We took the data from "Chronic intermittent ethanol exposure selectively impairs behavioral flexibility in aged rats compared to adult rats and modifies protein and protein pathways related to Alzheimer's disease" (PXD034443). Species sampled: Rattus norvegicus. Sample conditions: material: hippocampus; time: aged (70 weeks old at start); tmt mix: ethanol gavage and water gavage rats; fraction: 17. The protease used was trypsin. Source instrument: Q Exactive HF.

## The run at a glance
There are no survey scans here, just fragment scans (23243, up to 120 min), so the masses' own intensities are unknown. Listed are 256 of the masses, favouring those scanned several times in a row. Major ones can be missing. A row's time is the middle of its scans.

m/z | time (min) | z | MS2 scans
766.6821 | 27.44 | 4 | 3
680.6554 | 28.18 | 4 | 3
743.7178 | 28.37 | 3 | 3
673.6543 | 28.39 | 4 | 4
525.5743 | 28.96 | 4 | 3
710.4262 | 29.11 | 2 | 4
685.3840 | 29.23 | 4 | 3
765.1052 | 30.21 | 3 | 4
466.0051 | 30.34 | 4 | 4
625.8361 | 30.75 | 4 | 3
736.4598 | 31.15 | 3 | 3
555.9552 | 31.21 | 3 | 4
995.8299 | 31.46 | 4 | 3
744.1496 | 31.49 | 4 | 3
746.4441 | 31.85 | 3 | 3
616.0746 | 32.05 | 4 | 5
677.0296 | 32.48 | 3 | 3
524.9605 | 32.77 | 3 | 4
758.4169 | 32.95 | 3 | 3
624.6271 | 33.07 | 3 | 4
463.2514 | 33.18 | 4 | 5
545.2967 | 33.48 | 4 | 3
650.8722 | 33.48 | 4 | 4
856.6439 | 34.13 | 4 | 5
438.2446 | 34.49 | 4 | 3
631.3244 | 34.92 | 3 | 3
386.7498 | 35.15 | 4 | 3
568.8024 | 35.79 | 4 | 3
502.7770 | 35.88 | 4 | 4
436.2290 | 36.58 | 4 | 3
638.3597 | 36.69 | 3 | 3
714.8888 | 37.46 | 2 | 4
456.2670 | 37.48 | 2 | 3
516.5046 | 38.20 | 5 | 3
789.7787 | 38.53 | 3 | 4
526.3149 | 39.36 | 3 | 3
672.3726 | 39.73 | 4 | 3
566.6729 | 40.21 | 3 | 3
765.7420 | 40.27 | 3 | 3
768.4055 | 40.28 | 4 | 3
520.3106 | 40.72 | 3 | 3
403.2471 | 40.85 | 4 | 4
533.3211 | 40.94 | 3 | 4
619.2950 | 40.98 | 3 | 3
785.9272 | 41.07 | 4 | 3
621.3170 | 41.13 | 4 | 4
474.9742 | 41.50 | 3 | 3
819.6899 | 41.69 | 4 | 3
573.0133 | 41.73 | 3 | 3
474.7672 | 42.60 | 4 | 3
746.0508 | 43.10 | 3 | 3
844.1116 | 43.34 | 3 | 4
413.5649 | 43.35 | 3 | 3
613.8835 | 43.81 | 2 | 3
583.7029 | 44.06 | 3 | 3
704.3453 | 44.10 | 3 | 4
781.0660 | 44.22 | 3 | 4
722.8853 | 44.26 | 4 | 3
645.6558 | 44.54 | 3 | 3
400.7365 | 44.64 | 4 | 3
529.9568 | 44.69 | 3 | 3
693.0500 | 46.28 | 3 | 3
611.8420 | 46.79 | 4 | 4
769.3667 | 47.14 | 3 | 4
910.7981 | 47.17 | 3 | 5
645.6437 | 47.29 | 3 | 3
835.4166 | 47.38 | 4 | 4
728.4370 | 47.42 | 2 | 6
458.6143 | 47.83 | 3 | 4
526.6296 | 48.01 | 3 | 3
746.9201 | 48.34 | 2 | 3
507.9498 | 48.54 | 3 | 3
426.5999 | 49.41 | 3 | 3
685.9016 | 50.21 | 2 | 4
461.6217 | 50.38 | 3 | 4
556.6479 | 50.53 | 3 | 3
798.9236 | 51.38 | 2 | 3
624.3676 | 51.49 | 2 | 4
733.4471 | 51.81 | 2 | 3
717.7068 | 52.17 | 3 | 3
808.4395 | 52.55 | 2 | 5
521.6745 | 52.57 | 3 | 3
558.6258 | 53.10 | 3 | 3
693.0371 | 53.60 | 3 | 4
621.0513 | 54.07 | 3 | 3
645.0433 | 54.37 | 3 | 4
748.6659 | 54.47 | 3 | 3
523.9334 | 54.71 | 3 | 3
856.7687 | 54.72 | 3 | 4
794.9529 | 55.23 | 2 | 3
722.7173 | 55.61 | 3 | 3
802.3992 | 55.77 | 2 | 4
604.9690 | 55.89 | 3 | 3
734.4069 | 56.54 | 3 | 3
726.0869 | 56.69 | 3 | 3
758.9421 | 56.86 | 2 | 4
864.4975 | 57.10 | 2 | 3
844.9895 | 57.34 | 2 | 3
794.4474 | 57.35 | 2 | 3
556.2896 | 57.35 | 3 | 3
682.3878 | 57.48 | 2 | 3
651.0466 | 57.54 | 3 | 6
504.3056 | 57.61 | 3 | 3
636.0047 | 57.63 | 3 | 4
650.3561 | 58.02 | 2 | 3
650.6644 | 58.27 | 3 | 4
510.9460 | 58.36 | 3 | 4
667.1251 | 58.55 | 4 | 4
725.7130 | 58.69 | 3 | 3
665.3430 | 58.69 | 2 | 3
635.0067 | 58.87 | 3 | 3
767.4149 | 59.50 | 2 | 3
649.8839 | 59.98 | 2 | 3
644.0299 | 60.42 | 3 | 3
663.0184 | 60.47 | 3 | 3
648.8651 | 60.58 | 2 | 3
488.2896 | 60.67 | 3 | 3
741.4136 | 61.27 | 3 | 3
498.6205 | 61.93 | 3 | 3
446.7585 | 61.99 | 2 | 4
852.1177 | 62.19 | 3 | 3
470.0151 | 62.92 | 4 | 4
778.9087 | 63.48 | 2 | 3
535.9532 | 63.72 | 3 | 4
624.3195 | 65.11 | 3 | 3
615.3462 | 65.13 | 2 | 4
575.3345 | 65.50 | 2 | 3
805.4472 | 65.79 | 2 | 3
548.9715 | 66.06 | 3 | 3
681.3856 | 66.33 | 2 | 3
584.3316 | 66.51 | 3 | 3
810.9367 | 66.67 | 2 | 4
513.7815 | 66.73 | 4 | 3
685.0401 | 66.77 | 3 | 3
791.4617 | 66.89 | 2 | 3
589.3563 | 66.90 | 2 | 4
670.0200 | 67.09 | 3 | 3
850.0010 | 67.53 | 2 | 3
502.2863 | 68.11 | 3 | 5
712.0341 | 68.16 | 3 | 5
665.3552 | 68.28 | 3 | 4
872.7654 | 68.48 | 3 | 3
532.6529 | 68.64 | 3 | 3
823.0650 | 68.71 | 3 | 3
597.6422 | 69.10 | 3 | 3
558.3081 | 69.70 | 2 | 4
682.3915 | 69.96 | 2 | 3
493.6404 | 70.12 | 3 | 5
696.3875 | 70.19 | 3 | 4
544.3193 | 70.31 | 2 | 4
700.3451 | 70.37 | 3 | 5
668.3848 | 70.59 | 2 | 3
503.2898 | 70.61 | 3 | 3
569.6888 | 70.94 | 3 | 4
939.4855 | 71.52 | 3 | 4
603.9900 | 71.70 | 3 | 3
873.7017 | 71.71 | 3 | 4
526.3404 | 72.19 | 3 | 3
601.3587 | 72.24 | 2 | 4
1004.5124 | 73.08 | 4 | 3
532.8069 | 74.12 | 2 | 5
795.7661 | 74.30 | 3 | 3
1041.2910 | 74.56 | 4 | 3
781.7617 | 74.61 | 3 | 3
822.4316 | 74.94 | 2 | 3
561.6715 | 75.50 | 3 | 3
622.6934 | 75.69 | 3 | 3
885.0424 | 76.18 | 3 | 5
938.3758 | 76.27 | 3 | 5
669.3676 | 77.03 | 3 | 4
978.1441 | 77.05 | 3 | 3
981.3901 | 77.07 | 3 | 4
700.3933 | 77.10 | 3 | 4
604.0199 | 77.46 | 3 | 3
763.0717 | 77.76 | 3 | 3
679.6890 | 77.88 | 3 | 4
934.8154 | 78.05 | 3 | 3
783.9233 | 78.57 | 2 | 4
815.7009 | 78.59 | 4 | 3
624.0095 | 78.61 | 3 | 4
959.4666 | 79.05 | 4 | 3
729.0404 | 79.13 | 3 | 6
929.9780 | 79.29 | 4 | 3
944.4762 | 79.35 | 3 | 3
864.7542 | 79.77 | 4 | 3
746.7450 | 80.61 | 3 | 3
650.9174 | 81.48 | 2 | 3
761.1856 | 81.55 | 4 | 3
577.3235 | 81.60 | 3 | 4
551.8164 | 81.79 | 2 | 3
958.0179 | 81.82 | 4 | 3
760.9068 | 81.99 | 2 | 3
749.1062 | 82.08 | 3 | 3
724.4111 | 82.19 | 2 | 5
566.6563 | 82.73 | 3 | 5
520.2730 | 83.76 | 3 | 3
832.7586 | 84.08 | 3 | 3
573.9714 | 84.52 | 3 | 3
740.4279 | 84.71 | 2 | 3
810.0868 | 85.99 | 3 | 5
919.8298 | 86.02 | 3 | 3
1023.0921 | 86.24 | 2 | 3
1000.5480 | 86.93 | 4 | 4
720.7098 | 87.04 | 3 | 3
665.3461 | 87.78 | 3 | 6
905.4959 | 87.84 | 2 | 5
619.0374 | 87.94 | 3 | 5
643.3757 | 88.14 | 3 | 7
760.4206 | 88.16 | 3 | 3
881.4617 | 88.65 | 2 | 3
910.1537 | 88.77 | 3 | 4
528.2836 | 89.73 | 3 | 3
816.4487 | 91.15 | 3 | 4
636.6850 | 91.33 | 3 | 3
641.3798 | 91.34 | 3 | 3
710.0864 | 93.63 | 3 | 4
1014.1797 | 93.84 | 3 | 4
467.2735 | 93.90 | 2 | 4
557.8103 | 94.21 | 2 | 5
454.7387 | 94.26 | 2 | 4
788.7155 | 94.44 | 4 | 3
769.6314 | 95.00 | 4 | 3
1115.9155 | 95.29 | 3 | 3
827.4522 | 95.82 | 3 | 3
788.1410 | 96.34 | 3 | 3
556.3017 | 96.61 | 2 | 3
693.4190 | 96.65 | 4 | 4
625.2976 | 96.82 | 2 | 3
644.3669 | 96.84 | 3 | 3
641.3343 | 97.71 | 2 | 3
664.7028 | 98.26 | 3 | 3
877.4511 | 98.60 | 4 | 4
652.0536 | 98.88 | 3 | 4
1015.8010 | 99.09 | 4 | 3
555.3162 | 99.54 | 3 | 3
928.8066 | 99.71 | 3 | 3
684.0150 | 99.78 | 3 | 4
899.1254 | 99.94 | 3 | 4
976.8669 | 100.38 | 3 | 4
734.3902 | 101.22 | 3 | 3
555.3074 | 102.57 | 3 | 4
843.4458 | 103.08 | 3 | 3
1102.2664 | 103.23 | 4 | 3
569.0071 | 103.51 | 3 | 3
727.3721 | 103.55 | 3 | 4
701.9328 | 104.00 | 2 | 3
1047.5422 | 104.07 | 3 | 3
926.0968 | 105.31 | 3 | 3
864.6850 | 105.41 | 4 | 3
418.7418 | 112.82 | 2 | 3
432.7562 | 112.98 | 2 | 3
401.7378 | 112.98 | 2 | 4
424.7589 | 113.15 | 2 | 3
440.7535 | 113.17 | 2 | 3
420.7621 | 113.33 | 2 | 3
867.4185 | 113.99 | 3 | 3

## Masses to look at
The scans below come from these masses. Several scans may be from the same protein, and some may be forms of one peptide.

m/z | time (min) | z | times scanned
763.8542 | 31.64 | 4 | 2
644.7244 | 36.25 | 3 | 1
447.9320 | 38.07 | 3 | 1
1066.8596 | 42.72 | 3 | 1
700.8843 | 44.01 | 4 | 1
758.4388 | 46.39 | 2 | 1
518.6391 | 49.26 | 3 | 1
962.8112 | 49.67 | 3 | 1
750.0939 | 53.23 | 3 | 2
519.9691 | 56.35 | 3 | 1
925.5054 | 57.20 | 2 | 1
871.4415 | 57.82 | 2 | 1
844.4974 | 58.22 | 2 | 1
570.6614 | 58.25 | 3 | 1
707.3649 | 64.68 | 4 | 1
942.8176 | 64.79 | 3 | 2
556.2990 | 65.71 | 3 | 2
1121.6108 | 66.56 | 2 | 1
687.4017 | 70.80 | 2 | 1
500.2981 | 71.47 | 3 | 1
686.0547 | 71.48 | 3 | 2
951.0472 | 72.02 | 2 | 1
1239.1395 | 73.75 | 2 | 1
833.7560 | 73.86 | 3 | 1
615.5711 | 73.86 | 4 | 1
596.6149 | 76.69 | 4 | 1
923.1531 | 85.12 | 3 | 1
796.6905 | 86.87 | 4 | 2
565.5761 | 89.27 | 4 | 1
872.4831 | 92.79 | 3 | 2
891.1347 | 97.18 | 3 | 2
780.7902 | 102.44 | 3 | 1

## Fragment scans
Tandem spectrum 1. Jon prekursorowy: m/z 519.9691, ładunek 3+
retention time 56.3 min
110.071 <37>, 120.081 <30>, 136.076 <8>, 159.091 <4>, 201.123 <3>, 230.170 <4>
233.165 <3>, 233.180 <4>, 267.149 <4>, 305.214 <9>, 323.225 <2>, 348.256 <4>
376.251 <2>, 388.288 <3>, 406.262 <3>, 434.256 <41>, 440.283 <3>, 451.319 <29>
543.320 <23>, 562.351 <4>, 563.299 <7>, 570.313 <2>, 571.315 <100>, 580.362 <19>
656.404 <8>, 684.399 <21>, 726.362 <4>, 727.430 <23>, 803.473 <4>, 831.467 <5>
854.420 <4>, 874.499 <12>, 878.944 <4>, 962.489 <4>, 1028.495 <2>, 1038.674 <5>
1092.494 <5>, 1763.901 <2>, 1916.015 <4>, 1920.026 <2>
Fragment assignments:
  451.319 y1
  580.362 y2
  727.430 y3
  874.499 y4
  434.256 b1
  571.315 b2
  684.399 b3
  831.467 b4
  562.351 y2-H2O
  406.262 a1
  543.320 a2
  656.404 a3
  803.473 a4
  110.071 immonium H
  120.081 immonium F
  305.214 intact tag
Putative peptide: (tmtpro)-EHLFFEK(tmtpro)
ID confidence: near certain, 99%

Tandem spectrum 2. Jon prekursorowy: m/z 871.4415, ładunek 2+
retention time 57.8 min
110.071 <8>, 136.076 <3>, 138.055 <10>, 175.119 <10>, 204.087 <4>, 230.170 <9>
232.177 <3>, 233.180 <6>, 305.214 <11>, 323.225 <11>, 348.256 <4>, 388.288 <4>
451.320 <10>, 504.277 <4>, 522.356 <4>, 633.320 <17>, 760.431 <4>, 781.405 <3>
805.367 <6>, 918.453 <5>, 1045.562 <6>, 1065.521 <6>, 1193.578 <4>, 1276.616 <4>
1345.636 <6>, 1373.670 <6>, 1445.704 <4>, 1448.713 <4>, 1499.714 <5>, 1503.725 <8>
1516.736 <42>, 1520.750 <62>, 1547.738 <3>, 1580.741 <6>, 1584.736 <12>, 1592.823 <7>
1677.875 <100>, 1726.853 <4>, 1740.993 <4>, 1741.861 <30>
Fragment assignments:
  175.119 y1
  504.277 y4
  633.320 y5
  805.367 y7
  918.453 y8
  1065.521 y9
  1193.578 y10
  1276.616 y11-CH4SO
  760.431 b4-CH4SO
  1045.562 b7-CH4SO
  305.214 intact tag
Putative peptide: (tmtpro)-PM(ox)QFLGDEETVR
ID confidence: very likely, 85%
Close rivals: (tmtpro)-P(ox)MQFLGDEETVR, long shot, 5%
These differ only in where the modification sits.

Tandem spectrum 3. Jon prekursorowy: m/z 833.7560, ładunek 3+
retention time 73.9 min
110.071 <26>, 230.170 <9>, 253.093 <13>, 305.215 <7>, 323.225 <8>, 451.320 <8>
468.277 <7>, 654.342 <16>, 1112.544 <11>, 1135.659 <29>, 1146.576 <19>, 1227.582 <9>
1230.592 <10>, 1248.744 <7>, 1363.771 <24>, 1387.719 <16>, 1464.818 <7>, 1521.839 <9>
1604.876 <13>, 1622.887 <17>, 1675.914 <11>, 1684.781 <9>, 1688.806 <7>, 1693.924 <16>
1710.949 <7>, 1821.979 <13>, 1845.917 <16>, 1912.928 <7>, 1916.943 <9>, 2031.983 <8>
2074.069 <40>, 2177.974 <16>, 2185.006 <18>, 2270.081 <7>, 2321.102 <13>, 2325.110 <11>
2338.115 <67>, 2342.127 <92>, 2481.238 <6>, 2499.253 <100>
Fragment assignments:
  451.320 y1
  1146.576 y7
  1387.719 y9
  1845.917 y13
  2031.983 y15
  468.277 b1
  654.342 b3
  1112.544 b7
  2499.253 precursor
  305.215 intact tag
Putative peptide: (tmtpro)-YADLTEDQLPSC(cam)ESLK(tmtpro) + a sodium ion in place of a proton (+21.982 Da) (site open)
ID confidence: toss-up, 40%
Close rivals: anything else, toss-up, 60%

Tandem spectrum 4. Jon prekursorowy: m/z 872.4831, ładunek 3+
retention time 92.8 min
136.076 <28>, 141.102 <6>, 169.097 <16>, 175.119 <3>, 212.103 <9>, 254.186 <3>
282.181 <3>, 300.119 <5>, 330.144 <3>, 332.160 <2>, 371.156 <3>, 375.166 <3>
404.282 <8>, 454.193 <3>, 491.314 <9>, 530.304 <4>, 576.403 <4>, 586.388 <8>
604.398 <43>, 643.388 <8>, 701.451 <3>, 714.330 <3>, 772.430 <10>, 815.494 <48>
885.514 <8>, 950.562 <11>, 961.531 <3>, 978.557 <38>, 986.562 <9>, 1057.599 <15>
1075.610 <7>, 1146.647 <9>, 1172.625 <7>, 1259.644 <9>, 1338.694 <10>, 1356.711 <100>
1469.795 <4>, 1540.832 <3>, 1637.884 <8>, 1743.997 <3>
Fragment assignments:
  175.119 y1
  530.304 y4
  643.388 y5
  772.430 y6
  885.514 y7
  986.562 y8
  1057.599 y9
  1172.625 y10
  1356.711 y12
  1469.795 y13
  1540.832 y14
  1637.884 y15
  404.282 b1
  491.314 b2
  604.398 b3
  701.451 b4
  815.494 b5
  978.557 b6
  1075.610 b7
  1146.647 b8
  1338.694 y12-H2O
  586.388 b3-H2O
  961.531 b6-NH3
  576.403 a3
  950.562 a6
  141.102 int PA-CO
  169.097 int PA
  212.103 int PN
  282.181 int PAI
  300.119 int PSD
  332.160 int YPA
  371.156 int PSDA
  375.166 int PNY
  136.076 immonium Y
Putative peptide: (tmtpro)-VSLPNYPAIPSDATLEIQNLR
ID confidence: near certain, 99%

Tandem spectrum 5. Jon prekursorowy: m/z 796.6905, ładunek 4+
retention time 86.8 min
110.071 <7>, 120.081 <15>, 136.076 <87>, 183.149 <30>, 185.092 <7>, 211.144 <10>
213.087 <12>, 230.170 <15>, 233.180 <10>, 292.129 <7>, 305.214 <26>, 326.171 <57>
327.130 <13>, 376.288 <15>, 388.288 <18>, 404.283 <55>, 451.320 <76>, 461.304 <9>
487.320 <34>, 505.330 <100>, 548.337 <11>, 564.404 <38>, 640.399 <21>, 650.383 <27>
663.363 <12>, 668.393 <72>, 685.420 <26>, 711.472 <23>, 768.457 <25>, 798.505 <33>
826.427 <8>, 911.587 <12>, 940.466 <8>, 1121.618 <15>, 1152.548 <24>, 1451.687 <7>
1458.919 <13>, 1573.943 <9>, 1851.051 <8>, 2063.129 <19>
Fragment assignments:
  451.320 y1
  564.404 y2
  711.472 y3
  798.505 y4
  911.587 y5
  1458.919 y7
  1573.943 y8
  1851.051 y10
  2063.129 y12
  404.283 b1
  505.330 b2
  668.393 b3
  1121.618 b7
  487.320 b2-H2O
  650.383 b3-H2O
  376.288 a1
  640.399 a3
  183.149 int PL-CO
  185.092 int DP-CO
  211.144 int PL
  213.087 int DP
  292.129 int YQ
  326.171 int PLD
  327.130 int PDN
  548.337 int DK(tmtpro)
  663.363 int DK(tmtpro)D
  826.427 int YDK(tmtpro)D
  120.081 immonium F
  136.076 immonium Y
  305.214 intact tag
Putative peptide: (tmtpro)-VTYQPLDPDNYDK(tmtpro)DLSFIK(tmtpro)
ID confidence: near certain, 99%

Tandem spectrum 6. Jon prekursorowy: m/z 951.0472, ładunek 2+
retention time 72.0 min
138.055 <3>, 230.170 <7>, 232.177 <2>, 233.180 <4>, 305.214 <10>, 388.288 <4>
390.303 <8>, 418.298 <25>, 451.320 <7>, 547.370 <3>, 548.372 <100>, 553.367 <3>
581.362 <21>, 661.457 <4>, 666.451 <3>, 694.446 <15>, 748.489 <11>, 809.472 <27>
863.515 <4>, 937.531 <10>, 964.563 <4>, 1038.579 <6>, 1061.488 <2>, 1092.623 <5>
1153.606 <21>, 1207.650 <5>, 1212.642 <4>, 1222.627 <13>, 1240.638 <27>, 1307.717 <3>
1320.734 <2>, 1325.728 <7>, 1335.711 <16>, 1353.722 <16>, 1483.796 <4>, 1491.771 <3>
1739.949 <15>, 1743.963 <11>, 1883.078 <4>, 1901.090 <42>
Fragment assignments:
  451.320 y1
  548.372 y2
  661.457 y3
  748.489 y4
  863.515 y5
  964.563 y6
  1092.623 y7
  1207.650 y8
  1320.734 y9
  1483.796 y10
  418.298 b1
  581.362 b2
  694.446 b3
  809.472 b4
  937.531 b5
  1038.579 b6
  1153.606 b7
  1240.638 b8
  1353.722 b9
  1222.627 b8-H2O
  1335.711 b9-H2O
  390.303 a1
  553.367 a2
  666.451 a3
  1212.642 a8
  1325.728 a9
  1901.090 precursor
  305.214 intact tag
Putative peptide: (tmtpro)-LYIDQTDSIPK(tmtpro)
ID confidence: near certain, 99%

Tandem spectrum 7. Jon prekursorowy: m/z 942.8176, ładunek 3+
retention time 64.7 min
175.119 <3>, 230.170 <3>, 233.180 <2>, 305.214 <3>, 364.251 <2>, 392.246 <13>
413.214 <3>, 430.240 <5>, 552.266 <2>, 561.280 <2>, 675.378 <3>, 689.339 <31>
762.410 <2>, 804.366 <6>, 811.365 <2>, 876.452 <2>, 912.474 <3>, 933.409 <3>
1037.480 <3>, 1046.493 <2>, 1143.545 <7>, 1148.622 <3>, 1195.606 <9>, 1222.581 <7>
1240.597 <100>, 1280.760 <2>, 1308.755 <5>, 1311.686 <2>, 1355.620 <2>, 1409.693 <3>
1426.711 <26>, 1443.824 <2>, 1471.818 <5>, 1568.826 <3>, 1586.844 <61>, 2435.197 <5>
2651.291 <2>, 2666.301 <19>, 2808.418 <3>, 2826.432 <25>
Fragment assignments:
  175.119 y1
  430.240 y4
  561.280 y5
  689.339 y7
  804.366 y8
  933.409 y9
  1046.493 y10
  1143.545 y11
  1240.597 y12
  1355.620 y13
  2435.197 y19
  392.246 b1
  675.378 b3
  762.410 b4
  876.452 b5
  1308.755 b6
  1471.818 b7
  1586.844 b8
  413.214 y4-NH3
  1222.581 y12-H2O
  1568.826 b8-H2O
  364.251 a1
  1280.760 a6
  1443.824 a7
  2826.432 precursor
  552.266 int PPLED
  305.214 intact tag
Putative peptide: (tmtpro)-SPWSNK(tmtpro)YDPPLEDGAMPSAR
ID confidence: near certain, 99%

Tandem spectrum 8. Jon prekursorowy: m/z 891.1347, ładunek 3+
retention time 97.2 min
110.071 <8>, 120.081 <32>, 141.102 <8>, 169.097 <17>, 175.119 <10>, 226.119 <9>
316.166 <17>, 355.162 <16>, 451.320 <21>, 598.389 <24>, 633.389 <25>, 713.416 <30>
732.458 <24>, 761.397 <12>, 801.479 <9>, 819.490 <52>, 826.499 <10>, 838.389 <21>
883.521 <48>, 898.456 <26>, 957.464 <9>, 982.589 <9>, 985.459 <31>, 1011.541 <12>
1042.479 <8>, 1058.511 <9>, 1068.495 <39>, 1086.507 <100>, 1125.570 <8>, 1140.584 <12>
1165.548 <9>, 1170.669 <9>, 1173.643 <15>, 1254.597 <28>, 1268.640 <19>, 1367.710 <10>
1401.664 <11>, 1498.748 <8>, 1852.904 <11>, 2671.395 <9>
Fragment assignments:
  175.119 y1
  761.397 y6
  898.456 y7
  1011.541 y8
  1140.584 y9
  1268.640 y10
  1367.710 y11
  1498.748 y12
  1852.904 y15
  633.389 b3
  732.458 b4
  819.490 b5
  1173.643 b8
  801.479 b5-H2O
  2671.395 precursor
  355.162 int PQE
  110.071 immonium H
Putative peptide: (tmtpro)-SLQVSPQEMVQEIHQVLMDR
ID confidence: near certain, 99%

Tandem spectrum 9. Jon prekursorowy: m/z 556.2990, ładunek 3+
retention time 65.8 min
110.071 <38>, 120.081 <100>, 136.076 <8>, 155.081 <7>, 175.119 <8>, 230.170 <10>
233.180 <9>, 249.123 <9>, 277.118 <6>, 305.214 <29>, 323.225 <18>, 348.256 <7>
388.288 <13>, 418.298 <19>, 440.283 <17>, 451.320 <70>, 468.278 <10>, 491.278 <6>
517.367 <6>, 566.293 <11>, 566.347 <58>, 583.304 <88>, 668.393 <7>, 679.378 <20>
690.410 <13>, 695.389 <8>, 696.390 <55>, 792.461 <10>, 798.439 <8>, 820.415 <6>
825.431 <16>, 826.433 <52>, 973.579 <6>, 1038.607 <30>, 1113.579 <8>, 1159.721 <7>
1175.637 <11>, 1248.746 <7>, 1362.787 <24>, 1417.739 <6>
Fragment assignments:
  451.320 y1
  566.347 y2
  695.389 y3
  468.278 b1
  583.304 b2
  696.390 b3
  825.431 b4
  440.283 a1
  668.393 a3
  249.123 int EF-CO
  277.118 int EF
  120.081 immonium F
  136.076 immonium Y
  305.214 intact tag
Putative peptide: (tmtpro)-YDIEFEDK(tmtpro)
ID confidence: near certain, 99%

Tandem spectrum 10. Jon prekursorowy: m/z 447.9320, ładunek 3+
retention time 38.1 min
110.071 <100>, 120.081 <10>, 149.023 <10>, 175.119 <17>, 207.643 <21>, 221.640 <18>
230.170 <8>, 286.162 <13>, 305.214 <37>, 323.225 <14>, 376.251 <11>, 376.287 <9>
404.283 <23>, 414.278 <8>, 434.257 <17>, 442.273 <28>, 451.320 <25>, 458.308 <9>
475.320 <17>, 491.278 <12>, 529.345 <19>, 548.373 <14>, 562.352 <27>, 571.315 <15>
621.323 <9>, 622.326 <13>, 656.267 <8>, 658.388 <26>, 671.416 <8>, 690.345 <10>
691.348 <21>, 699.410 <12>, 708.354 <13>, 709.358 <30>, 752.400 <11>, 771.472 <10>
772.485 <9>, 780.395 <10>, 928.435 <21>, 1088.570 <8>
Fragment assignments:
  175.119 y1
  458.308 y4
  529.345 y5
  658.388 y6
  771.472 y7
  442.273 b1
  221.640 b1²⁺
  571.315 b2
  286.162 b2²⁺
  414.278 a1
  110.071 immonium H
  305.214 intact tag
Putative peptide: (tmtpro)-HEIEAAIVR
ID confidence: near certain, 99%

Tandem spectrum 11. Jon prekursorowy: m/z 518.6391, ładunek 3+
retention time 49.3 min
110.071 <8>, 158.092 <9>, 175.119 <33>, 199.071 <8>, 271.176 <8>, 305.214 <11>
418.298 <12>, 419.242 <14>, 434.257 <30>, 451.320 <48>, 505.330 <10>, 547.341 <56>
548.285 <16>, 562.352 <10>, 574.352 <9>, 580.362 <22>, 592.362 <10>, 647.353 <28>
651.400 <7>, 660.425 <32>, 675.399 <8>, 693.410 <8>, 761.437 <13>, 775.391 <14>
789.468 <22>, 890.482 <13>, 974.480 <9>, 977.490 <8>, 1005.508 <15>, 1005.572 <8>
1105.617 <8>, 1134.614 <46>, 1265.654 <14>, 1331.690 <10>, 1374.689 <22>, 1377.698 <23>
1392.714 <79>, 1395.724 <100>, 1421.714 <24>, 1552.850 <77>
Fragment assignments:
  451.320 y1
  580.362 y2
  651.400 y3
  434.257 b1
  547.341 b2
  660.425 b3
  789.468 b4
  562.352 y2-H2O
  305.214 intact tag
Putative peptide: (tmtpro)-ELLENAEK(tmtpro)
ID confidence: very likely, 85%
Close rivals: (tmtpro)-EIIENAEK(tmtpro), long shot, 15%
Mass alone cannot separate the I and L versions.

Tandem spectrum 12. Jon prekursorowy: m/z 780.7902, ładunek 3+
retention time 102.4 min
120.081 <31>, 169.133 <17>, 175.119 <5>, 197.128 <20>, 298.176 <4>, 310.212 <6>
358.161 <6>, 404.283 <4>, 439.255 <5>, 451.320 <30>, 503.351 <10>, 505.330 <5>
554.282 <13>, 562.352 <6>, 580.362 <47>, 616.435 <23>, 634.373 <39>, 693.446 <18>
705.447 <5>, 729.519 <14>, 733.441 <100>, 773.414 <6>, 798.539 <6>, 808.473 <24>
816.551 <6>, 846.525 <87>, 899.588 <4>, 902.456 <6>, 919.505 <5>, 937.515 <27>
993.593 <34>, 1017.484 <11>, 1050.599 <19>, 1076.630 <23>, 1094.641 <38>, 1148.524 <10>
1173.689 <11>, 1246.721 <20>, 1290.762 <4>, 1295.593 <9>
Fragment assignments:
  451.320 y1
  580.362 y2
  693.446 y3
  808.473 y4
  937.515 y5
  1050.599 y6
  1246.721 y8
  505.330 b2
  634.373 b3
  733.441 b4
  846.525 b5
  993.593 b6
  1094.641 b7
  1290.762 b9
  562.352 y2-H2O
  919.505 y5-H2O
  1076.630 b7-H2O
  1173.689 b8-H2O
  705.447 a4
  169.133 int PV-CO
  197.128 int PV
  298.176 int TPV
  310.212 int PVI
  358.161 int IED
  439.255 int PVIE
  554.282 int PVIED
  120.081 immonium F
Putative peptide: (tmtpro)-SLEVIFTPVIEDIEK(tmtpro)
ID confidence: near certain, 99%

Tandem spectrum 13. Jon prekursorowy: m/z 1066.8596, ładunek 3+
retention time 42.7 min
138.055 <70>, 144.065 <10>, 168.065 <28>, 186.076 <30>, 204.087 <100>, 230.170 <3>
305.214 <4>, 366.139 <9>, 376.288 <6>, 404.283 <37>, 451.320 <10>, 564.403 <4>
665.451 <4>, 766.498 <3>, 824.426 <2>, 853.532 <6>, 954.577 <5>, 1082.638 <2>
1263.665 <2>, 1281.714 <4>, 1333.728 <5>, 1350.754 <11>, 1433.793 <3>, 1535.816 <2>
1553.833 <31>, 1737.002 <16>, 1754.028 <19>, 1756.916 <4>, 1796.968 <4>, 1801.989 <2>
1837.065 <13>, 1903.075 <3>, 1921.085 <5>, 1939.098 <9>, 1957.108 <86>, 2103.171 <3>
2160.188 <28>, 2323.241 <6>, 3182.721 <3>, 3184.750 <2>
Fragment assignments:
  451.320 y1
  564.403 y2
  665.451 y3
  766.498 y4
  853.532 y5
  954.577 y6
  1082.638 y7
  1350.754 y10
  404.283 b1
  1333.728 y10-NH3
  376.288 a1
  138.055 ox HexNAc fragment
  144.065 ox HexNAc fragment
  168.065 ox HexNAc-2H2O
  186.076 ox HexNAc-H2O
  204.087 ox HexNAc
  366.139 ox HexHexNAc
  1754.028 Y0
  1957.108 Y1
  2103.171 Y1+Fuc
  2160.188 Y2
  305.214 intact tag
Putative peptide: (tmtpro)-VPGN(HexNAc4Hex3Fuc1)QTSTTLK(tmtpro)
ID confidence: very likely, 90%

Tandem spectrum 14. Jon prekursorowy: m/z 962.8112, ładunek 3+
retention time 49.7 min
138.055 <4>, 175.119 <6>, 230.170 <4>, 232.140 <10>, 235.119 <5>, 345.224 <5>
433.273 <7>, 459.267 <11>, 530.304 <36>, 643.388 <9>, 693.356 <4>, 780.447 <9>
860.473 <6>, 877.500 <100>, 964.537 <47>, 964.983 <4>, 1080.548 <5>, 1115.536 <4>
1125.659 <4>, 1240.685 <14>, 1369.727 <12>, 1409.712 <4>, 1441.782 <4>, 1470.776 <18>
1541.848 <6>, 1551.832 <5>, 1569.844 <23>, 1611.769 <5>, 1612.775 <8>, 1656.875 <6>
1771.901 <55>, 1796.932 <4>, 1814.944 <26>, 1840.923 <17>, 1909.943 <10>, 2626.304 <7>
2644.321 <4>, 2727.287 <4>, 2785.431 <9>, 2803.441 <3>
Fragment assignments:
  175.119 y1
  232.140 y2
  345.224 y3
  459.267 y4
  530.304 y5
  643.388 y6
  780.447 y7
  877.500 y8
  964.537 y9
  1115.536 y10
  433.273 b1
  693.356 b3
  1125.659 b4
  1240.685 b5
  1369.727 b6
  1470.776 b7
  1569.844 b8
  1656.875 b9
  1771.901 b10
  860.473 y8-NH3
  1551.832 b8-H2O
  1541.848 a8
  235.119 int PH
Putative peptide: (tmtpro)-QMEK(tmtpro)DETVSDC(triox)SPHIANIGR
ID confidence: very likely, 90%

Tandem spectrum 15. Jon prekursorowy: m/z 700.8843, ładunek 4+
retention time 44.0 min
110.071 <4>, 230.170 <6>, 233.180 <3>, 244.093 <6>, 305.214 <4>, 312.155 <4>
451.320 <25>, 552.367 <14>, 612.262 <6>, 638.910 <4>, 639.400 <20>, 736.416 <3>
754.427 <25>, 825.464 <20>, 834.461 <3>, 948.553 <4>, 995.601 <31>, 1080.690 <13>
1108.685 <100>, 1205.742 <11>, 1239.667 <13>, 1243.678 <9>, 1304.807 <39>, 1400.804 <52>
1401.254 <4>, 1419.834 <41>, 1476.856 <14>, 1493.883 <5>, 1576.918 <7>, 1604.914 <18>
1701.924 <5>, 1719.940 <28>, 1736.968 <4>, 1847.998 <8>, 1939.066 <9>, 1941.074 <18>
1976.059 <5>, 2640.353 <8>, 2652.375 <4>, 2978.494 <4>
Fragment assignments:
  451.320 y1
  552.367 y2
  639.400 y3
  754.427 y4
  825.464 y5
  995.601 b3
  1108.685 b4
  1205.742 b5
  1304.807 b6
  1419.834 b7
  1476.856 b8
  1604.914 b9
  1719.940 b10
  1847.998 b11
  1976.059 b12
  736.416 y4-H2O
  1701.924 b10-H2O
  1080.690 a4
  1576.918 a9
  244.093 int QD
  312.155 int PVD
  612.262 int PVDGQD
  305.214 intact tag
Putative peptide: (tmtpro)-EK(tmtpro)EIPVDGQDQQADSTK(tmtpro)
ID confidence: near certain, 99%

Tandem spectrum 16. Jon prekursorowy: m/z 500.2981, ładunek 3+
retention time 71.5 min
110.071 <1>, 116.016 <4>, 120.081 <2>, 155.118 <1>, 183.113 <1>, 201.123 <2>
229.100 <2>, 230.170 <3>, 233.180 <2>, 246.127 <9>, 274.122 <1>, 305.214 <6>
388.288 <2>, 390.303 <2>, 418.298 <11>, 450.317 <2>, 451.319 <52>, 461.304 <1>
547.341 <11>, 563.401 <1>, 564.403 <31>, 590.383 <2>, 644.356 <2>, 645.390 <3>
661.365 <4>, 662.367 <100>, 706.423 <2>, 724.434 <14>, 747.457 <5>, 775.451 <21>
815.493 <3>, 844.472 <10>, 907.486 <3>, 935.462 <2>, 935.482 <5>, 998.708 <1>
Fragment assignments:
  451.319 y1
  564.403 y2
  724.434 y3
  418.298 b1
  547.341 b2
  662.367 b3
  775.451 b4
  935.482 b5
  706.423 y3-H2O
  644.356 b3-H2O
  390.303 a1
  747.457 a4
  907.486 a5
  246.127 int IC(cam)-CO
  274.122 int IC(cam)
  305.214 intact tag
Putative peptide: (tmtpro)-LEDIC(cam)LK(tmtpro)
ID confidence: near certain, 99%

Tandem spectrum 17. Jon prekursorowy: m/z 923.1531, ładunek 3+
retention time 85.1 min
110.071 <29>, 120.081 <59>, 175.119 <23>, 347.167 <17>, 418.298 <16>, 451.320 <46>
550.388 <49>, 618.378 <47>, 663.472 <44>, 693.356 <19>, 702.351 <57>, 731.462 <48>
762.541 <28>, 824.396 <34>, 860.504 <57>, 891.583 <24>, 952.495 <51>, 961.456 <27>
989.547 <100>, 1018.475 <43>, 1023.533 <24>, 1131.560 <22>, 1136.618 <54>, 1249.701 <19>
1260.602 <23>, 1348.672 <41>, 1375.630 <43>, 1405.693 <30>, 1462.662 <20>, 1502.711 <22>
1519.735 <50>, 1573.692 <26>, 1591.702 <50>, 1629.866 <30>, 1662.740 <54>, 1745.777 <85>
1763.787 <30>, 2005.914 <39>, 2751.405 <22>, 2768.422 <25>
Fragment assignments:
  451.320 y1
  550.388 y2
  663.472 y3
  762.541 y4
  891.583 y5
  693.356 b3
  824.396 b4
  961.456 b5
  1018.475 b6
  1131.560 b7
  1260.602 b8
  1375.630 b9
  1462.662 b10
  1591.702 b11
  1662.740 b12
  1763.787 b13
  2005.914 b15
  1573.692 b11-H2O
  1745.777 b13-H2O
  110.071 immonium H
Putative peptide: (tmtpro)-C(cam)EVMHGIEDSEATLEVIVK(tmtpro)
ID confidence: near certain, 99%

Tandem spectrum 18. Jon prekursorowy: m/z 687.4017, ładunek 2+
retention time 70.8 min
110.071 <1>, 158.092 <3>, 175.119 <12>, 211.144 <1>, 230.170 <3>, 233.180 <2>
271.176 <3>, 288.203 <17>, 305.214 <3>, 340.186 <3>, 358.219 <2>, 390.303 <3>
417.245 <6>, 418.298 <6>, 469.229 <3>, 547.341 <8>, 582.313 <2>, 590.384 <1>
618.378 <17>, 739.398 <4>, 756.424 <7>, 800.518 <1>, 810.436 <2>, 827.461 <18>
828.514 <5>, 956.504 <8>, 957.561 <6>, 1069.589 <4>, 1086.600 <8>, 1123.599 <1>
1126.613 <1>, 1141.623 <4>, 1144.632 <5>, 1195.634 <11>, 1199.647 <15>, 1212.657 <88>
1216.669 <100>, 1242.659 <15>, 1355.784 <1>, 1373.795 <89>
Fragment assignments:
  175.119 y1
  288.203 y2
  417.245 y3
  756.424 y6
  827.461 y7
  956.504 y8
  418.298 b1
  547.341 b2
  618.378 b3
  828.514 b5
  957.561 b6
  1086.600 b7
  158.092 y1-NH3
  271.176 y2-NH3
  739.398 y6-NH3
  810.436 y7-NH3
  390.303 a1
  590.384 a3
  800.518 a5
  1373.795 precursor
  340.186 int PLE
  469.229 int PLEE
  582.313 int PLEEL
  305.214 intact tag
Putative peptide: (tmtpro)-LEAPLEELR
ID confidence: near certain, 99%

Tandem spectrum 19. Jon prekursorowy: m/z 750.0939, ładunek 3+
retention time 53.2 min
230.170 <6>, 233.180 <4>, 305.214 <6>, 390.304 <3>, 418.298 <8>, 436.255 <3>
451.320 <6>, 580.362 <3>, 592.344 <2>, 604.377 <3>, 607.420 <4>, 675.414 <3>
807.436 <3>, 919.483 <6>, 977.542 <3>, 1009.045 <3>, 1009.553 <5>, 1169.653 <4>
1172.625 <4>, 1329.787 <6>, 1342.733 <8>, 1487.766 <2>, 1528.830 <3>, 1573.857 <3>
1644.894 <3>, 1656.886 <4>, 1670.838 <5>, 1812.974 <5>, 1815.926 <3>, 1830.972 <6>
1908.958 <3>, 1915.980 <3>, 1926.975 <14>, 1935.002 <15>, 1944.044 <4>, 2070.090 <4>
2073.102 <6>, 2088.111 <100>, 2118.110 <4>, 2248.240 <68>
Fragment assignments:
  451.320 y1
  580.362 y2
  1329.787 y6
  1573.857 y8
  1644.894 y9
  1830.972 y10
  418.298 b1
  604.377 b2
  675.414 b3
  919.483 b5
  1812.974 y10-H2O
  390.304 a1
  305.214 intact tag
Putative peptide: (tmtpro)-LWAEDSTEK(tmtpro)EK(tmtpro)
ID confidence: near certain, 99%

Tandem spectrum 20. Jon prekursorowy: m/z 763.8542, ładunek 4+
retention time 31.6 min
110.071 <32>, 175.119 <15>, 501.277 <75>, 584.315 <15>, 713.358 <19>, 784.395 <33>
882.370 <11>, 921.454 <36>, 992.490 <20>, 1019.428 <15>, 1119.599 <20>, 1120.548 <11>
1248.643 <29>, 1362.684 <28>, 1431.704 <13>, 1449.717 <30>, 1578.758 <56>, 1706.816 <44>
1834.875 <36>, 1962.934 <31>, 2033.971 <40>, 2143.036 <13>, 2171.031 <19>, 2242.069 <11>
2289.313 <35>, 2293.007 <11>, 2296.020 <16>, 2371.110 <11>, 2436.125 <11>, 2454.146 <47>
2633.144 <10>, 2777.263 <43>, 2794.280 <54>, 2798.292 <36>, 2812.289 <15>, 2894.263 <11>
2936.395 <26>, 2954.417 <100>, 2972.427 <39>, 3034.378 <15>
Fragment assignments: nothing assigned
Putative peptide: none found

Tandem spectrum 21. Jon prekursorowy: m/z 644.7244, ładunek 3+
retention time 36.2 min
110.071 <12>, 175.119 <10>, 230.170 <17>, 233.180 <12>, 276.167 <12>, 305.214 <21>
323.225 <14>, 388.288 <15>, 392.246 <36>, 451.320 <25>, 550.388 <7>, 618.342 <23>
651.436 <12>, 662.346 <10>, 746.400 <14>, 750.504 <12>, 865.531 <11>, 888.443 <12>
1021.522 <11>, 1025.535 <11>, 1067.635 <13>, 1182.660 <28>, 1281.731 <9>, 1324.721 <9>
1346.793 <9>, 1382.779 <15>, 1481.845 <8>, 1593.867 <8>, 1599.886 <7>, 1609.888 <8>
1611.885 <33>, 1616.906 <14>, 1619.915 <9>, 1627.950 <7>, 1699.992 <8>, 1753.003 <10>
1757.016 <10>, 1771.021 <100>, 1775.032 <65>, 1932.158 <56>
Fragment assignments:
  451.320 y1
  550.388 y2
  651.436 y3
  750.504 y4
  865.531 y5
  392.246 b1
  1067.635 b4
  1182.660 b5
  1281.731 b6
  1382.779 b7
  1481.845 b8
  1932.158 precursor
  305.214 intact tag
Putative peptide: (tmtpro)-SK(tmtpro)QDDVTVK(tmtpro)
ID confidence: near certain, 99%

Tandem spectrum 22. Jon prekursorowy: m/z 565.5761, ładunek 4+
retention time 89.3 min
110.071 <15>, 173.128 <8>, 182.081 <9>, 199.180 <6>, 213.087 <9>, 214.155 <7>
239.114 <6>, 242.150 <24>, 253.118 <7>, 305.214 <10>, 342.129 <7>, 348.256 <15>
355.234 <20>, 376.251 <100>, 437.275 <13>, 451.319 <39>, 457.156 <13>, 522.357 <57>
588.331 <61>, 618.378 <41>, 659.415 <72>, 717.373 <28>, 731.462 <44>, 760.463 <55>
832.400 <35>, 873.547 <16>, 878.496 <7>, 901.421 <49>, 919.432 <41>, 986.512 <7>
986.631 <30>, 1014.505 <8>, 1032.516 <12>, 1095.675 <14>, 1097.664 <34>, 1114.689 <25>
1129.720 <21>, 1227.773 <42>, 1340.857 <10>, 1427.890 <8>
Fragment assignments:
  451.319 y1
  522.357 y2
  659.415 y3
  760.463 y4
  873.547 y5
  437.275 y5²⁺
  986.631 y6
  1114.689 y7
  1227.773 y8
  1340.857 y9
  1427.890 y10
  376.251 b1
  588.331 b3
  717.373 b4
  832.400 b5
  919.432 b6
  1032.516 b7
  1097.664 y7-NH3
  901.421 b6-H2O
  1014.505 b7-H2O
  348.256 a1
  213.087 int PD
  214.155 int IQ-CO
  239.114 int TH
  242.150 int IQ
  342.129 int PDE
  355.234 int LIQ
  457.156 int PDED
  110.071 immonium H
  305.214 intact tag
Putative peptide: (tmtpro)-APDEDSLIQLLTHAK(tmtpro)
ID confidence: near certain, 99%

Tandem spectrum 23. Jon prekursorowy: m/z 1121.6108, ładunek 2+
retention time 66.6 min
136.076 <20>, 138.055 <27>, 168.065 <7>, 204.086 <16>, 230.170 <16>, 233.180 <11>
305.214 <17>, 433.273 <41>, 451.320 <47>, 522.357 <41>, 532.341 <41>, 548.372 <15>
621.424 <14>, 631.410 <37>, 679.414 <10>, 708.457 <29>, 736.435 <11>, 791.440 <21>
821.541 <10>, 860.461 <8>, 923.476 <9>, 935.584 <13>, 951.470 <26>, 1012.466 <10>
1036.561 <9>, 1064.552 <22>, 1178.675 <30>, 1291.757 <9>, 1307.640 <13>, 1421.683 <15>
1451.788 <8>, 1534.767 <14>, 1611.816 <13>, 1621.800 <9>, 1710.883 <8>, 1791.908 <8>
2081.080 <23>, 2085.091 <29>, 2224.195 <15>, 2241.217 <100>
Fragment assignments:
  451.320 y1
  522.357 y2
  621.424 y3
  708.457 y4
  821.541 y5
  935.584 y6
  1178.675 y9
  1291.757 y10
  1451.788 y11
  1611.816 y12
  1710.883 y13
  433.273 b1
  532.341 b2
  631.410 b3
  791.440 b4
  951.470 b5
  1064.552 b6
  1307.640 b9
  1421.683 b10
  1534.767 b11
  1621.800 b12
  1791.908 b14
  923.476 a5
  1036.561 a6
  305.214 intact tag
Putative peptide: (tmtpro)-QVVC(cam)C(cam)IGGENLSVAK(tmtpro)
ID confidence: near certain, 99%

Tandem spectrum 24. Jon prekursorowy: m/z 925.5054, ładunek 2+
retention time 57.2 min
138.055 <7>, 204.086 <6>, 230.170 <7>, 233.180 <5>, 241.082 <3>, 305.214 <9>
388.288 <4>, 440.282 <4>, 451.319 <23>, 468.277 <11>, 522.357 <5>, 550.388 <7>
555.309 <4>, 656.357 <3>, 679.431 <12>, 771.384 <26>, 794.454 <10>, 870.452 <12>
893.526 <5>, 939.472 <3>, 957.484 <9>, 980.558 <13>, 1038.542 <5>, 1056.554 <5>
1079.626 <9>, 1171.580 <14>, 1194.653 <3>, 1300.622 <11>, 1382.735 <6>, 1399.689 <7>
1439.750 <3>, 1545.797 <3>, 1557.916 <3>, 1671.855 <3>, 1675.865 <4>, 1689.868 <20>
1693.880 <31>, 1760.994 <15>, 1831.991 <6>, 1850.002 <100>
Fragment assignments:
  451.319 y1
  550.388 y2
  679.431 y3
  794.454 y4
  893.526 y5
  980.558 y6
  1079.626 y7
  1194.653 y8
  1382.735 y10
  468.277 b1
  555.309 b2
  656.357 b3
  771.384 b4
  870.452 b5
  957.484 b6
  1056.554 b7
  1171.580 b8
  1300.622 b9
  1399.689 b10
  939.472 b6-H2O
  1038.542 b7-H2O
  440.282 a1
  1850.002 precursor
  305.214 intact tag
Putative peptide: (tmtpro)-YSTDVSVDEVK(tmtpro)
ID confidence: near certain, 99%

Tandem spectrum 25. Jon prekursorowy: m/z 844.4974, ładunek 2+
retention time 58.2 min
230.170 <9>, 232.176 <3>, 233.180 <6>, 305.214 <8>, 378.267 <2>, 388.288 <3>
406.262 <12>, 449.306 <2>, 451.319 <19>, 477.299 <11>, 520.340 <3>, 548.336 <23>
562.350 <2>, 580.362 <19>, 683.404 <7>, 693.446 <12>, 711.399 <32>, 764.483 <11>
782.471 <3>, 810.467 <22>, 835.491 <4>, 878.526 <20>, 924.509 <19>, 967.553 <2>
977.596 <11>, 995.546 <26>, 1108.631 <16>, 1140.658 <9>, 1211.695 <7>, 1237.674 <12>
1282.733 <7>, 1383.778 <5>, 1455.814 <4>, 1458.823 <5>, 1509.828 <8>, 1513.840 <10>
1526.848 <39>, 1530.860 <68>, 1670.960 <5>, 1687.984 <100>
Fragment assignments:
  451.319 y1
  580.362 y2
  693.446 y3
  764.483 y4
  878.526 y5
  977.596 y6
  1140.658 y7
  1211.695 y8
  1282.733 y9
  406.262 b1
  477.299 b2
  548.336 b3
  711.399 b4
  810.467 b5
  924.509 b6
  995.546 b7
  1108.631 b8
  1237.674 b9
  562.350 y2-H2O
  378.267 a1
  449.306 a2
  520.340 a3
  683.404 a4
  782.471 a5
  967.553 a7
  835.491 precursor-H2O²⁺
  1687.984 precursor
  305.214 intact tag
Putative peptide: (tmtpro)-TAAYVNAIEK(tmtpro)
ID confidence: near certain, 99%

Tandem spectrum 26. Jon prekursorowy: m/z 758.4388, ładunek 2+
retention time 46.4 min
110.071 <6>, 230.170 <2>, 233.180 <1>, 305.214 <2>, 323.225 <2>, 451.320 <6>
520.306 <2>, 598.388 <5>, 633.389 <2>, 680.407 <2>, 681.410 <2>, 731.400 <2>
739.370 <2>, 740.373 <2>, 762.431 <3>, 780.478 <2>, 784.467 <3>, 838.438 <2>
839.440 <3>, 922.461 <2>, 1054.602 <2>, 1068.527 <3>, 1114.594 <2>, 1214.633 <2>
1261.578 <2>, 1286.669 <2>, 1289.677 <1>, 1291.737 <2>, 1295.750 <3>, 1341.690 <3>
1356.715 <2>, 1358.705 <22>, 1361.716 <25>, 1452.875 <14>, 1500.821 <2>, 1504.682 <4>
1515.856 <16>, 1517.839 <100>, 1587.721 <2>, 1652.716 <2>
Fragment assignments:
  451.320 y1
  780.478 y4
  305.214 intact tag
Putative peptide: (tmtpro)-INGM(ox)SIEK(tmtpro)
ID confidence: very likely, 90%
Likely co-fragmented peptide: (tmtpro)-SQLEC(cam)HSDQNM(ox)HQAEEWFK(tmtpro), charge 4, m/z 757.86; its peaks: b2 520.306, y2 598.388, b3 633.389, b4 762.431, y3 784.467, b5 922.461, b8 1261.578

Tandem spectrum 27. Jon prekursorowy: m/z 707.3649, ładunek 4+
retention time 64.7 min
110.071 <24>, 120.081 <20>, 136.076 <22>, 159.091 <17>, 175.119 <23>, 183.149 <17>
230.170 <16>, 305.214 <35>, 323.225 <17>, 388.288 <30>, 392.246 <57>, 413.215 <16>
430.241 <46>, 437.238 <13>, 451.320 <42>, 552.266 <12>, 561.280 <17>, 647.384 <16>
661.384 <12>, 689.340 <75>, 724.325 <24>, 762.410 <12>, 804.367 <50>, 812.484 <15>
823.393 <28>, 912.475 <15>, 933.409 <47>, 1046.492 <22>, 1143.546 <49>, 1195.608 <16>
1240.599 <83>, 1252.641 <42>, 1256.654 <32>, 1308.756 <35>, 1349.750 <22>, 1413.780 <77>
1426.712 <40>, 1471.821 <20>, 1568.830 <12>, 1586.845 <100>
The same neutral mass as scan 7, at another charge and at about the same time. Shared peaks include scan 7's y4, y5, y7, y8, y9, y10, y11 and y12.
Fragment assignments:
  175.119 y1
  430.241 y4
  561.280 y5
  689.340 y7
  804.367 y8
  933.409 y9
  1046.492 y10
  1143.546 y11
  1240.599 y12
  392.246 b1
  762.410 b4
  1308.756 b6
  1471.821 b7
  1586.845 b8
  413.215 y4-NH3
  1568.830 b8-H2O
  647.384 a3
  437.238 int PPLE
  552.266 int PPLED
  136.076 immonium Y
  159.091 immonium W
  305.214 intact tag
Putative peptide: (tmtpro)-SPWSNK(tmtpro)YDPPLEDGAMPSAR
ID confidence: near certain, 99%

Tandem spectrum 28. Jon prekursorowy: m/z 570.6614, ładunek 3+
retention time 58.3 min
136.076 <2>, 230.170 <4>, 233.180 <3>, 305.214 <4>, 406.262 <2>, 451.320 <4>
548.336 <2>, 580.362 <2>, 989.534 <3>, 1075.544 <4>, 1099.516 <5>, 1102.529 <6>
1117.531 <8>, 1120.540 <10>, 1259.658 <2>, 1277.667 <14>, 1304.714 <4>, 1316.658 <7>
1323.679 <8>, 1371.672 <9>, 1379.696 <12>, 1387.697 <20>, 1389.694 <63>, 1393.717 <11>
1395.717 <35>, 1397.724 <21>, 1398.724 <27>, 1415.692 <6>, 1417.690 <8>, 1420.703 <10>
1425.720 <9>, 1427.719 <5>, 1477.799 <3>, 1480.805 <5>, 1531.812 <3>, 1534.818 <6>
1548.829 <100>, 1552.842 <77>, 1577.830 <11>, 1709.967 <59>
Fragment assignments: nothing assigned
Putative peptide: no reliable match

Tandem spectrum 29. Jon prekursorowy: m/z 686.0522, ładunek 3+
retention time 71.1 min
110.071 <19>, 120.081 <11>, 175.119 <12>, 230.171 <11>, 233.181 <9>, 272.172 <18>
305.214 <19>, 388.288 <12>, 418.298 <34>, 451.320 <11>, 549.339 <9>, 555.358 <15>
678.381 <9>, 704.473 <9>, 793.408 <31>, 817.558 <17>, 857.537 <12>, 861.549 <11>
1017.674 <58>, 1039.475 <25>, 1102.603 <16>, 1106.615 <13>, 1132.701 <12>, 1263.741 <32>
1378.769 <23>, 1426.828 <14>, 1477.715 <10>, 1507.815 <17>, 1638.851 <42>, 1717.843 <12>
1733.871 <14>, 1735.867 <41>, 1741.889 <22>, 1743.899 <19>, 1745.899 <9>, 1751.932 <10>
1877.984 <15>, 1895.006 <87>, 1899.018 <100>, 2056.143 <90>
Fragment assignments:
  175.119 y1
  272.172 y2
  704.473 y3
  817.558 y4
  1017.674 y6
  1132.701 y7
  1263.741 y8
  1378.769 y9
  1507.815 y10
  1638.851 y11
  418.298 b1
  549.339 b2
  678.381 b3
  793.408 b4
  1039.475 b6
  2056.143 precursor
  305.214 intact tag
Putative peptide: (tmtpro)-LMEDMDTVIK(tmtpro)PR
ID confidence: near certain, 99%

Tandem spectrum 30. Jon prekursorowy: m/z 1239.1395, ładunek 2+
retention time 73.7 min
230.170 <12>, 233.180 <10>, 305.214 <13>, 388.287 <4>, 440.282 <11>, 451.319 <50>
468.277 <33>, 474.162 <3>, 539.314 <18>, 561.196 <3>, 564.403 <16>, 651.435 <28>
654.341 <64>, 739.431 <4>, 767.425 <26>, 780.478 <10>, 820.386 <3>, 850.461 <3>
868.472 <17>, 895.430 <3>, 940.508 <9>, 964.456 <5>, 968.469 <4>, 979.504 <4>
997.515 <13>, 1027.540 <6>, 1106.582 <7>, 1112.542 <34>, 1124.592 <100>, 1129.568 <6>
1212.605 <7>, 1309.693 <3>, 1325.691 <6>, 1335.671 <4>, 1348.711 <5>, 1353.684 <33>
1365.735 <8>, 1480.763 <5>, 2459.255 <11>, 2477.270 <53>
Fragment assignments:
  451.319 y1
  564.403 y2
  651.435 y3
  780.478 y4
  940.508 y5
  1027.540 y6
  1124.592 y7
  1365.735 y9
  1480.763 y10
  468.277 b1
  539.314 b2
  654.341 b3
  767.425 b4
  868.472 b5
  997.515 b6
  1112.542 b7
  1353.684 b9
  1106.582 y7-H2O
  1348.711 y9-NH3
  850.461 b5-H2O
  979.504 b6-H2O
  1335.671 b9-H2O
  440.282 a1
  739.431 a4
  1325.691 a9
  2477.270 precursor
  474.162 int PSC(cam)E
  561.196 int PSC(cam)ES
  305.214 intact tag
Putative peptide: (tmtpro)-YADLTEDQLPSC(cam)ESLK(tmtpro)
ID confidence: near certain, 99%

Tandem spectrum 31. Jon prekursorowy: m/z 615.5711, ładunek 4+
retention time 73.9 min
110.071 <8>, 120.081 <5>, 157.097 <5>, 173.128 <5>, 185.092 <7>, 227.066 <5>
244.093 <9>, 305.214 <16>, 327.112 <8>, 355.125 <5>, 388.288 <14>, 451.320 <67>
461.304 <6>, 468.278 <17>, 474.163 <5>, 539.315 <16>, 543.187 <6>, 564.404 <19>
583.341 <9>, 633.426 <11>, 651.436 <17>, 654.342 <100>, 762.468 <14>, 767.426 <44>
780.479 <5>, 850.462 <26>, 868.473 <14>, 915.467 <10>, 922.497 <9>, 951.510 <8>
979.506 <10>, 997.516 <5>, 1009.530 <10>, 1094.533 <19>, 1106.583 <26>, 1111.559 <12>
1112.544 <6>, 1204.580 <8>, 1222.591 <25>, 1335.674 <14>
Fragment assignments:
  451.320 y1
  564.404 y2
  651.436 y3
  780.479 y4
  468.278 b1
  539.315 b2
  654.342 b3
  767.426 b4
  868.473 b5
  997.516 b6
  1094.533 b7
  1222.591 b8
  1335.674 b9
  633.426 y3-H2O
  762.468 y4-H2O
  922.497 y5-H2O
  1009.530 y6-H2O
  1106.583 y7-H2O
  850.462 b5-H2O
  979.506 b6-H2O
  1204.580 b8-H2O
  157.097 int PS-CO
  185.092 int PS
  227.066 int ED(-h2o)
  355.125 int ED(-h2o)Q
  474.163 int PSC(cam)E
  305.214 intact tag
Putative peptide: (tmtpro)-YADLTED(-h2o)QLPSC(cam)ESLK(tmtpro)
ID confidence: toss-up, 40%
Close rivals: (tmtpro)-YADLTEDQLPS(-h2o)C(cam)ESLK(tmtpro), long shot, 20%; (tmtpro)-YADLTEDQLPSC(cam)E(-h2o)SLK(tmtpro), long shot, 15%; (tmtpro)-YADLTE(-h2o)DQLPSC(cam)ESLK(tmtpro), long shot, 5%; anything else, long shot, 20%
These differ only in where the modification sits.

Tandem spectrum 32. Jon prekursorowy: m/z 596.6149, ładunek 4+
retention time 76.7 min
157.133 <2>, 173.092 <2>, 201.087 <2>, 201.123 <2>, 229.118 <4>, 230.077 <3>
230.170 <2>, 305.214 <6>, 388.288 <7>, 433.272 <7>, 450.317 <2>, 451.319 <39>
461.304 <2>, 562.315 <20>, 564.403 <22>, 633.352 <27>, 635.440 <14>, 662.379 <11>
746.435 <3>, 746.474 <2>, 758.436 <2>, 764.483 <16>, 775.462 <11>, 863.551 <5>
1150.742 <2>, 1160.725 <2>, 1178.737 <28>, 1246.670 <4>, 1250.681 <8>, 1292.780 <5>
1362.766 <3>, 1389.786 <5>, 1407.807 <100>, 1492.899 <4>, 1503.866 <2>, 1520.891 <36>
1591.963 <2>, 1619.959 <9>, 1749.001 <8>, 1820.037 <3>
Fragment assignments:
  451.319 y1
  564.403 y2
  635.440 y3
  764.483 y4
  863.551 y5
  433.272 b1
  562.315 b2
  633.352 b3
  746.435 b4
  1178.737 b5
  1292.780 b6
  1407.807 b7
  1520.891 b8
  1619.959 b9
  1749.001 b10
  1820.037 b11
  746.474 y4-H2O
  1160.725 b5-H2O
  1389.786 b7-H2O
  1503.866 b8-NH3
  1150.742 a5
  1492.899 a8
  1591.963 a9
  173.092 int EA-CO
  201.087 int EA
  201.123 int DL-CO
  229.118 int DL
  230.077 int ND
  662.379 int K(tmtpro)ND
  775.462 int LK(tmtpro)ND
  305.214 intact tag
Putative peptide: (tmtpro)-QEALK(tmtpro)NDLVEALK(tmtpro)
ID confidence: near certain, 99%

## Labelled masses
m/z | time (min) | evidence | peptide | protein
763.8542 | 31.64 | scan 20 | no label | -
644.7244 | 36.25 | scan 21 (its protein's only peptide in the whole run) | (tmtpro)-SK(tmtpro)QDDVTVK(tmtpro) | Slc16a7 (rests on one peptide)
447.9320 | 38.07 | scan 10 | (tmtpro)-HEIEAAIVR | Cul3
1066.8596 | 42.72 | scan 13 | (tmtpro)-VPGN(HexNAc4Hex3Fuc1)QTSTTLK(tmtpro) | L1cam
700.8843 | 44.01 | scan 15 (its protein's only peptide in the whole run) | (tmtpro)-EK(tmtpro)EIPVDGQDQQADSTK(tmtpro) | Rasal2 (rests on one peptide)
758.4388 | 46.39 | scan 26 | (tmtpro)-INGM(ox)SIEK(tmtpro) | L1cam
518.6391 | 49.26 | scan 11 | (tmtpro)-ELLENAEK(tmtpro) | Gpc4
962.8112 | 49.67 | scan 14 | (tmtpro)-QMEK(tmtpro)DETVSDC(triox)SPHIANIGR | Capzb
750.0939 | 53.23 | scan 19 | (tmtpro)-LWAEDSTEK(tmtpro)EK(tmtpro) | Ppp1r12a
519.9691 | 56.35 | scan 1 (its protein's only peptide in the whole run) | (tmtpro)-EHLFFEK(tmtpro) | Rps6ka5 (rests on one peptide)
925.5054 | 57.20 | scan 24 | (tmtpro)-YSTDVSVDEVK(tmtpro) | Glud1
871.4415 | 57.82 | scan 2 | (tmtpro)-PM(ox)QFLGDEETVR (site uncertain) | Pgam1
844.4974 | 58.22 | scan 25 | (tmtpro)-TAAYVNAIEK(tmtpro) | Glud1
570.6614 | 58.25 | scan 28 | no label | -
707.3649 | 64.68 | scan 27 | (tmtpro)-SPWSNK(tmtpro)YDPPLEDGAMPSAR | Capzb
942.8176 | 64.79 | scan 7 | (tmtpro)-SPWSNK(tmtpro)YDPPLEDGAMPSAR | Capzb
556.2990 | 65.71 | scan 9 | (tmtpro)-YDIEFEDK(tmtpro) | L1cam
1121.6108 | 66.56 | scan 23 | (tmtpro)-QVVC(cam)C(cam)IGGENLSVAK(tmtpro) | Psmd5
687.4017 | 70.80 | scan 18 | (tmtpro)-LEAPLEELR | Psmd5
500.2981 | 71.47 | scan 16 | (tmtpro)-LEDIC(cam)LK(tmtpro) | Camsap2
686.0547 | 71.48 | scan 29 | (tmtpro)-LMEDMDTVIK(tmtpro)PR | Camsap2
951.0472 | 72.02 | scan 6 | (tmtpro)-LYIDQTDSIPK(tmtpro) | Vcam1
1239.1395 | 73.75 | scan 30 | (tmtpro)-YADLTEDQLPSC(cam)ESLK(tmtpro) | Pgam1
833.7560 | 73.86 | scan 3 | (tmtpro)-YADLTEDQLPSC(cam)ESLK(tmtpro), carrying a sodium ion in place of a proton (+21.982 Da) at an undetermined site (only a guess) | Pgam1, if the peptide is right
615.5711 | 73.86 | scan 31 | (tmtpro)-YADLTED(-h2o)QLPSC(cam)ESLK(tmtpro) (site uncertain) | Pgam1
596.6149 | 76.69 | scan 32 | (tmtpro)-QEALK(tmtpro)NDLVEALK(tmtpro) | Capzb
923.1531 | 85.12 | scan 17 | (tmtpro)-C(cam)EVMHGIEDSEATLEVIVK(tmtpro) | Acan
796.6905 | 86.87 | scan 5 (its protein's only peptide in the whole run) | (tmtpro)-VTYQPLDPDNYDK(tmtpro)DLSFIK(tmtpro) | Pfkfb2 (rests on one peptide)
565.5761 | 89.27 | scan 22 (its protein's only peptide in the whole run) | (tmtpro)-APDEDSLIQLLTHAK(tmtpro) | Ptrh2 (rests on one peptide)
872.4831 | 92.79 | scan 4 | (tmtpro)-VSLPNYPAIPSDATLEIQNLR | Acan
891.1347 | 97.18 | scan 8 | (tmtpro)-SLQVSPQEMVQEIHQVLMDR | Cluh
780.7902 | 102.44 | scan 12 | (tmtpro)-SLEVIFTPVIEDIEK(tmtpro) | Vcam1

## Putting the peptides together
- Scans 2, 30 and 31: 2 peptides of Phosphoglycerate mutase 1 (Pgam1, P25113). These scans cover residues 142-157 and 229-240 of its 254 residues. Scan 3 may belong here too.
- Scans 4 and 17: 2 peptides of Aggrecan core protein (Acan, P07897). These scans cover residues 104-124 and 133-151 of its 2124 residues.
- Scans 6 and 12: 2 peptides of Vascular cell adhesion protein 1 (Vcam1, P29534). These scans cover residues 177-191 and 199-209 of its 739 residues.
- Scans 7, 14, 27 and 32: 3 peptides of F-actin-capping protein subunit beta (Capzb, Q5XI32). These scans cover residues 73-92, 196-215 and 255-267 of its 272 residues.
- Scans 9, 13 and 26: 3 peptides of Neural cell adhesion molecule L1 (L1cam, Q05695). These scans cover residues 367-374, 647-654 and 667-677 of its 1259 residues.
- Scans 16 and 29: 2 peptides of Calmodulin-regulated spectrin-associated protein 2 (Camsap2, D4AEC2). These scans cover residues 272-278 and 1225-1236 of its 1470 residues.
- Scans 18 and 23: 2 peptides of 26S proteasome non-ATPase regulatory subunit 5 (Psmd5, G3V8G2). These scans cover residues 15-23 and 129-143 of its 504 residues.
- Scans 24 and 25: 2 peptides of Glutamate dehydrogenase 1, mitochondrial (Glud1, P10860). These scans cover residues 152-162 and 536-545 of its 558 residues.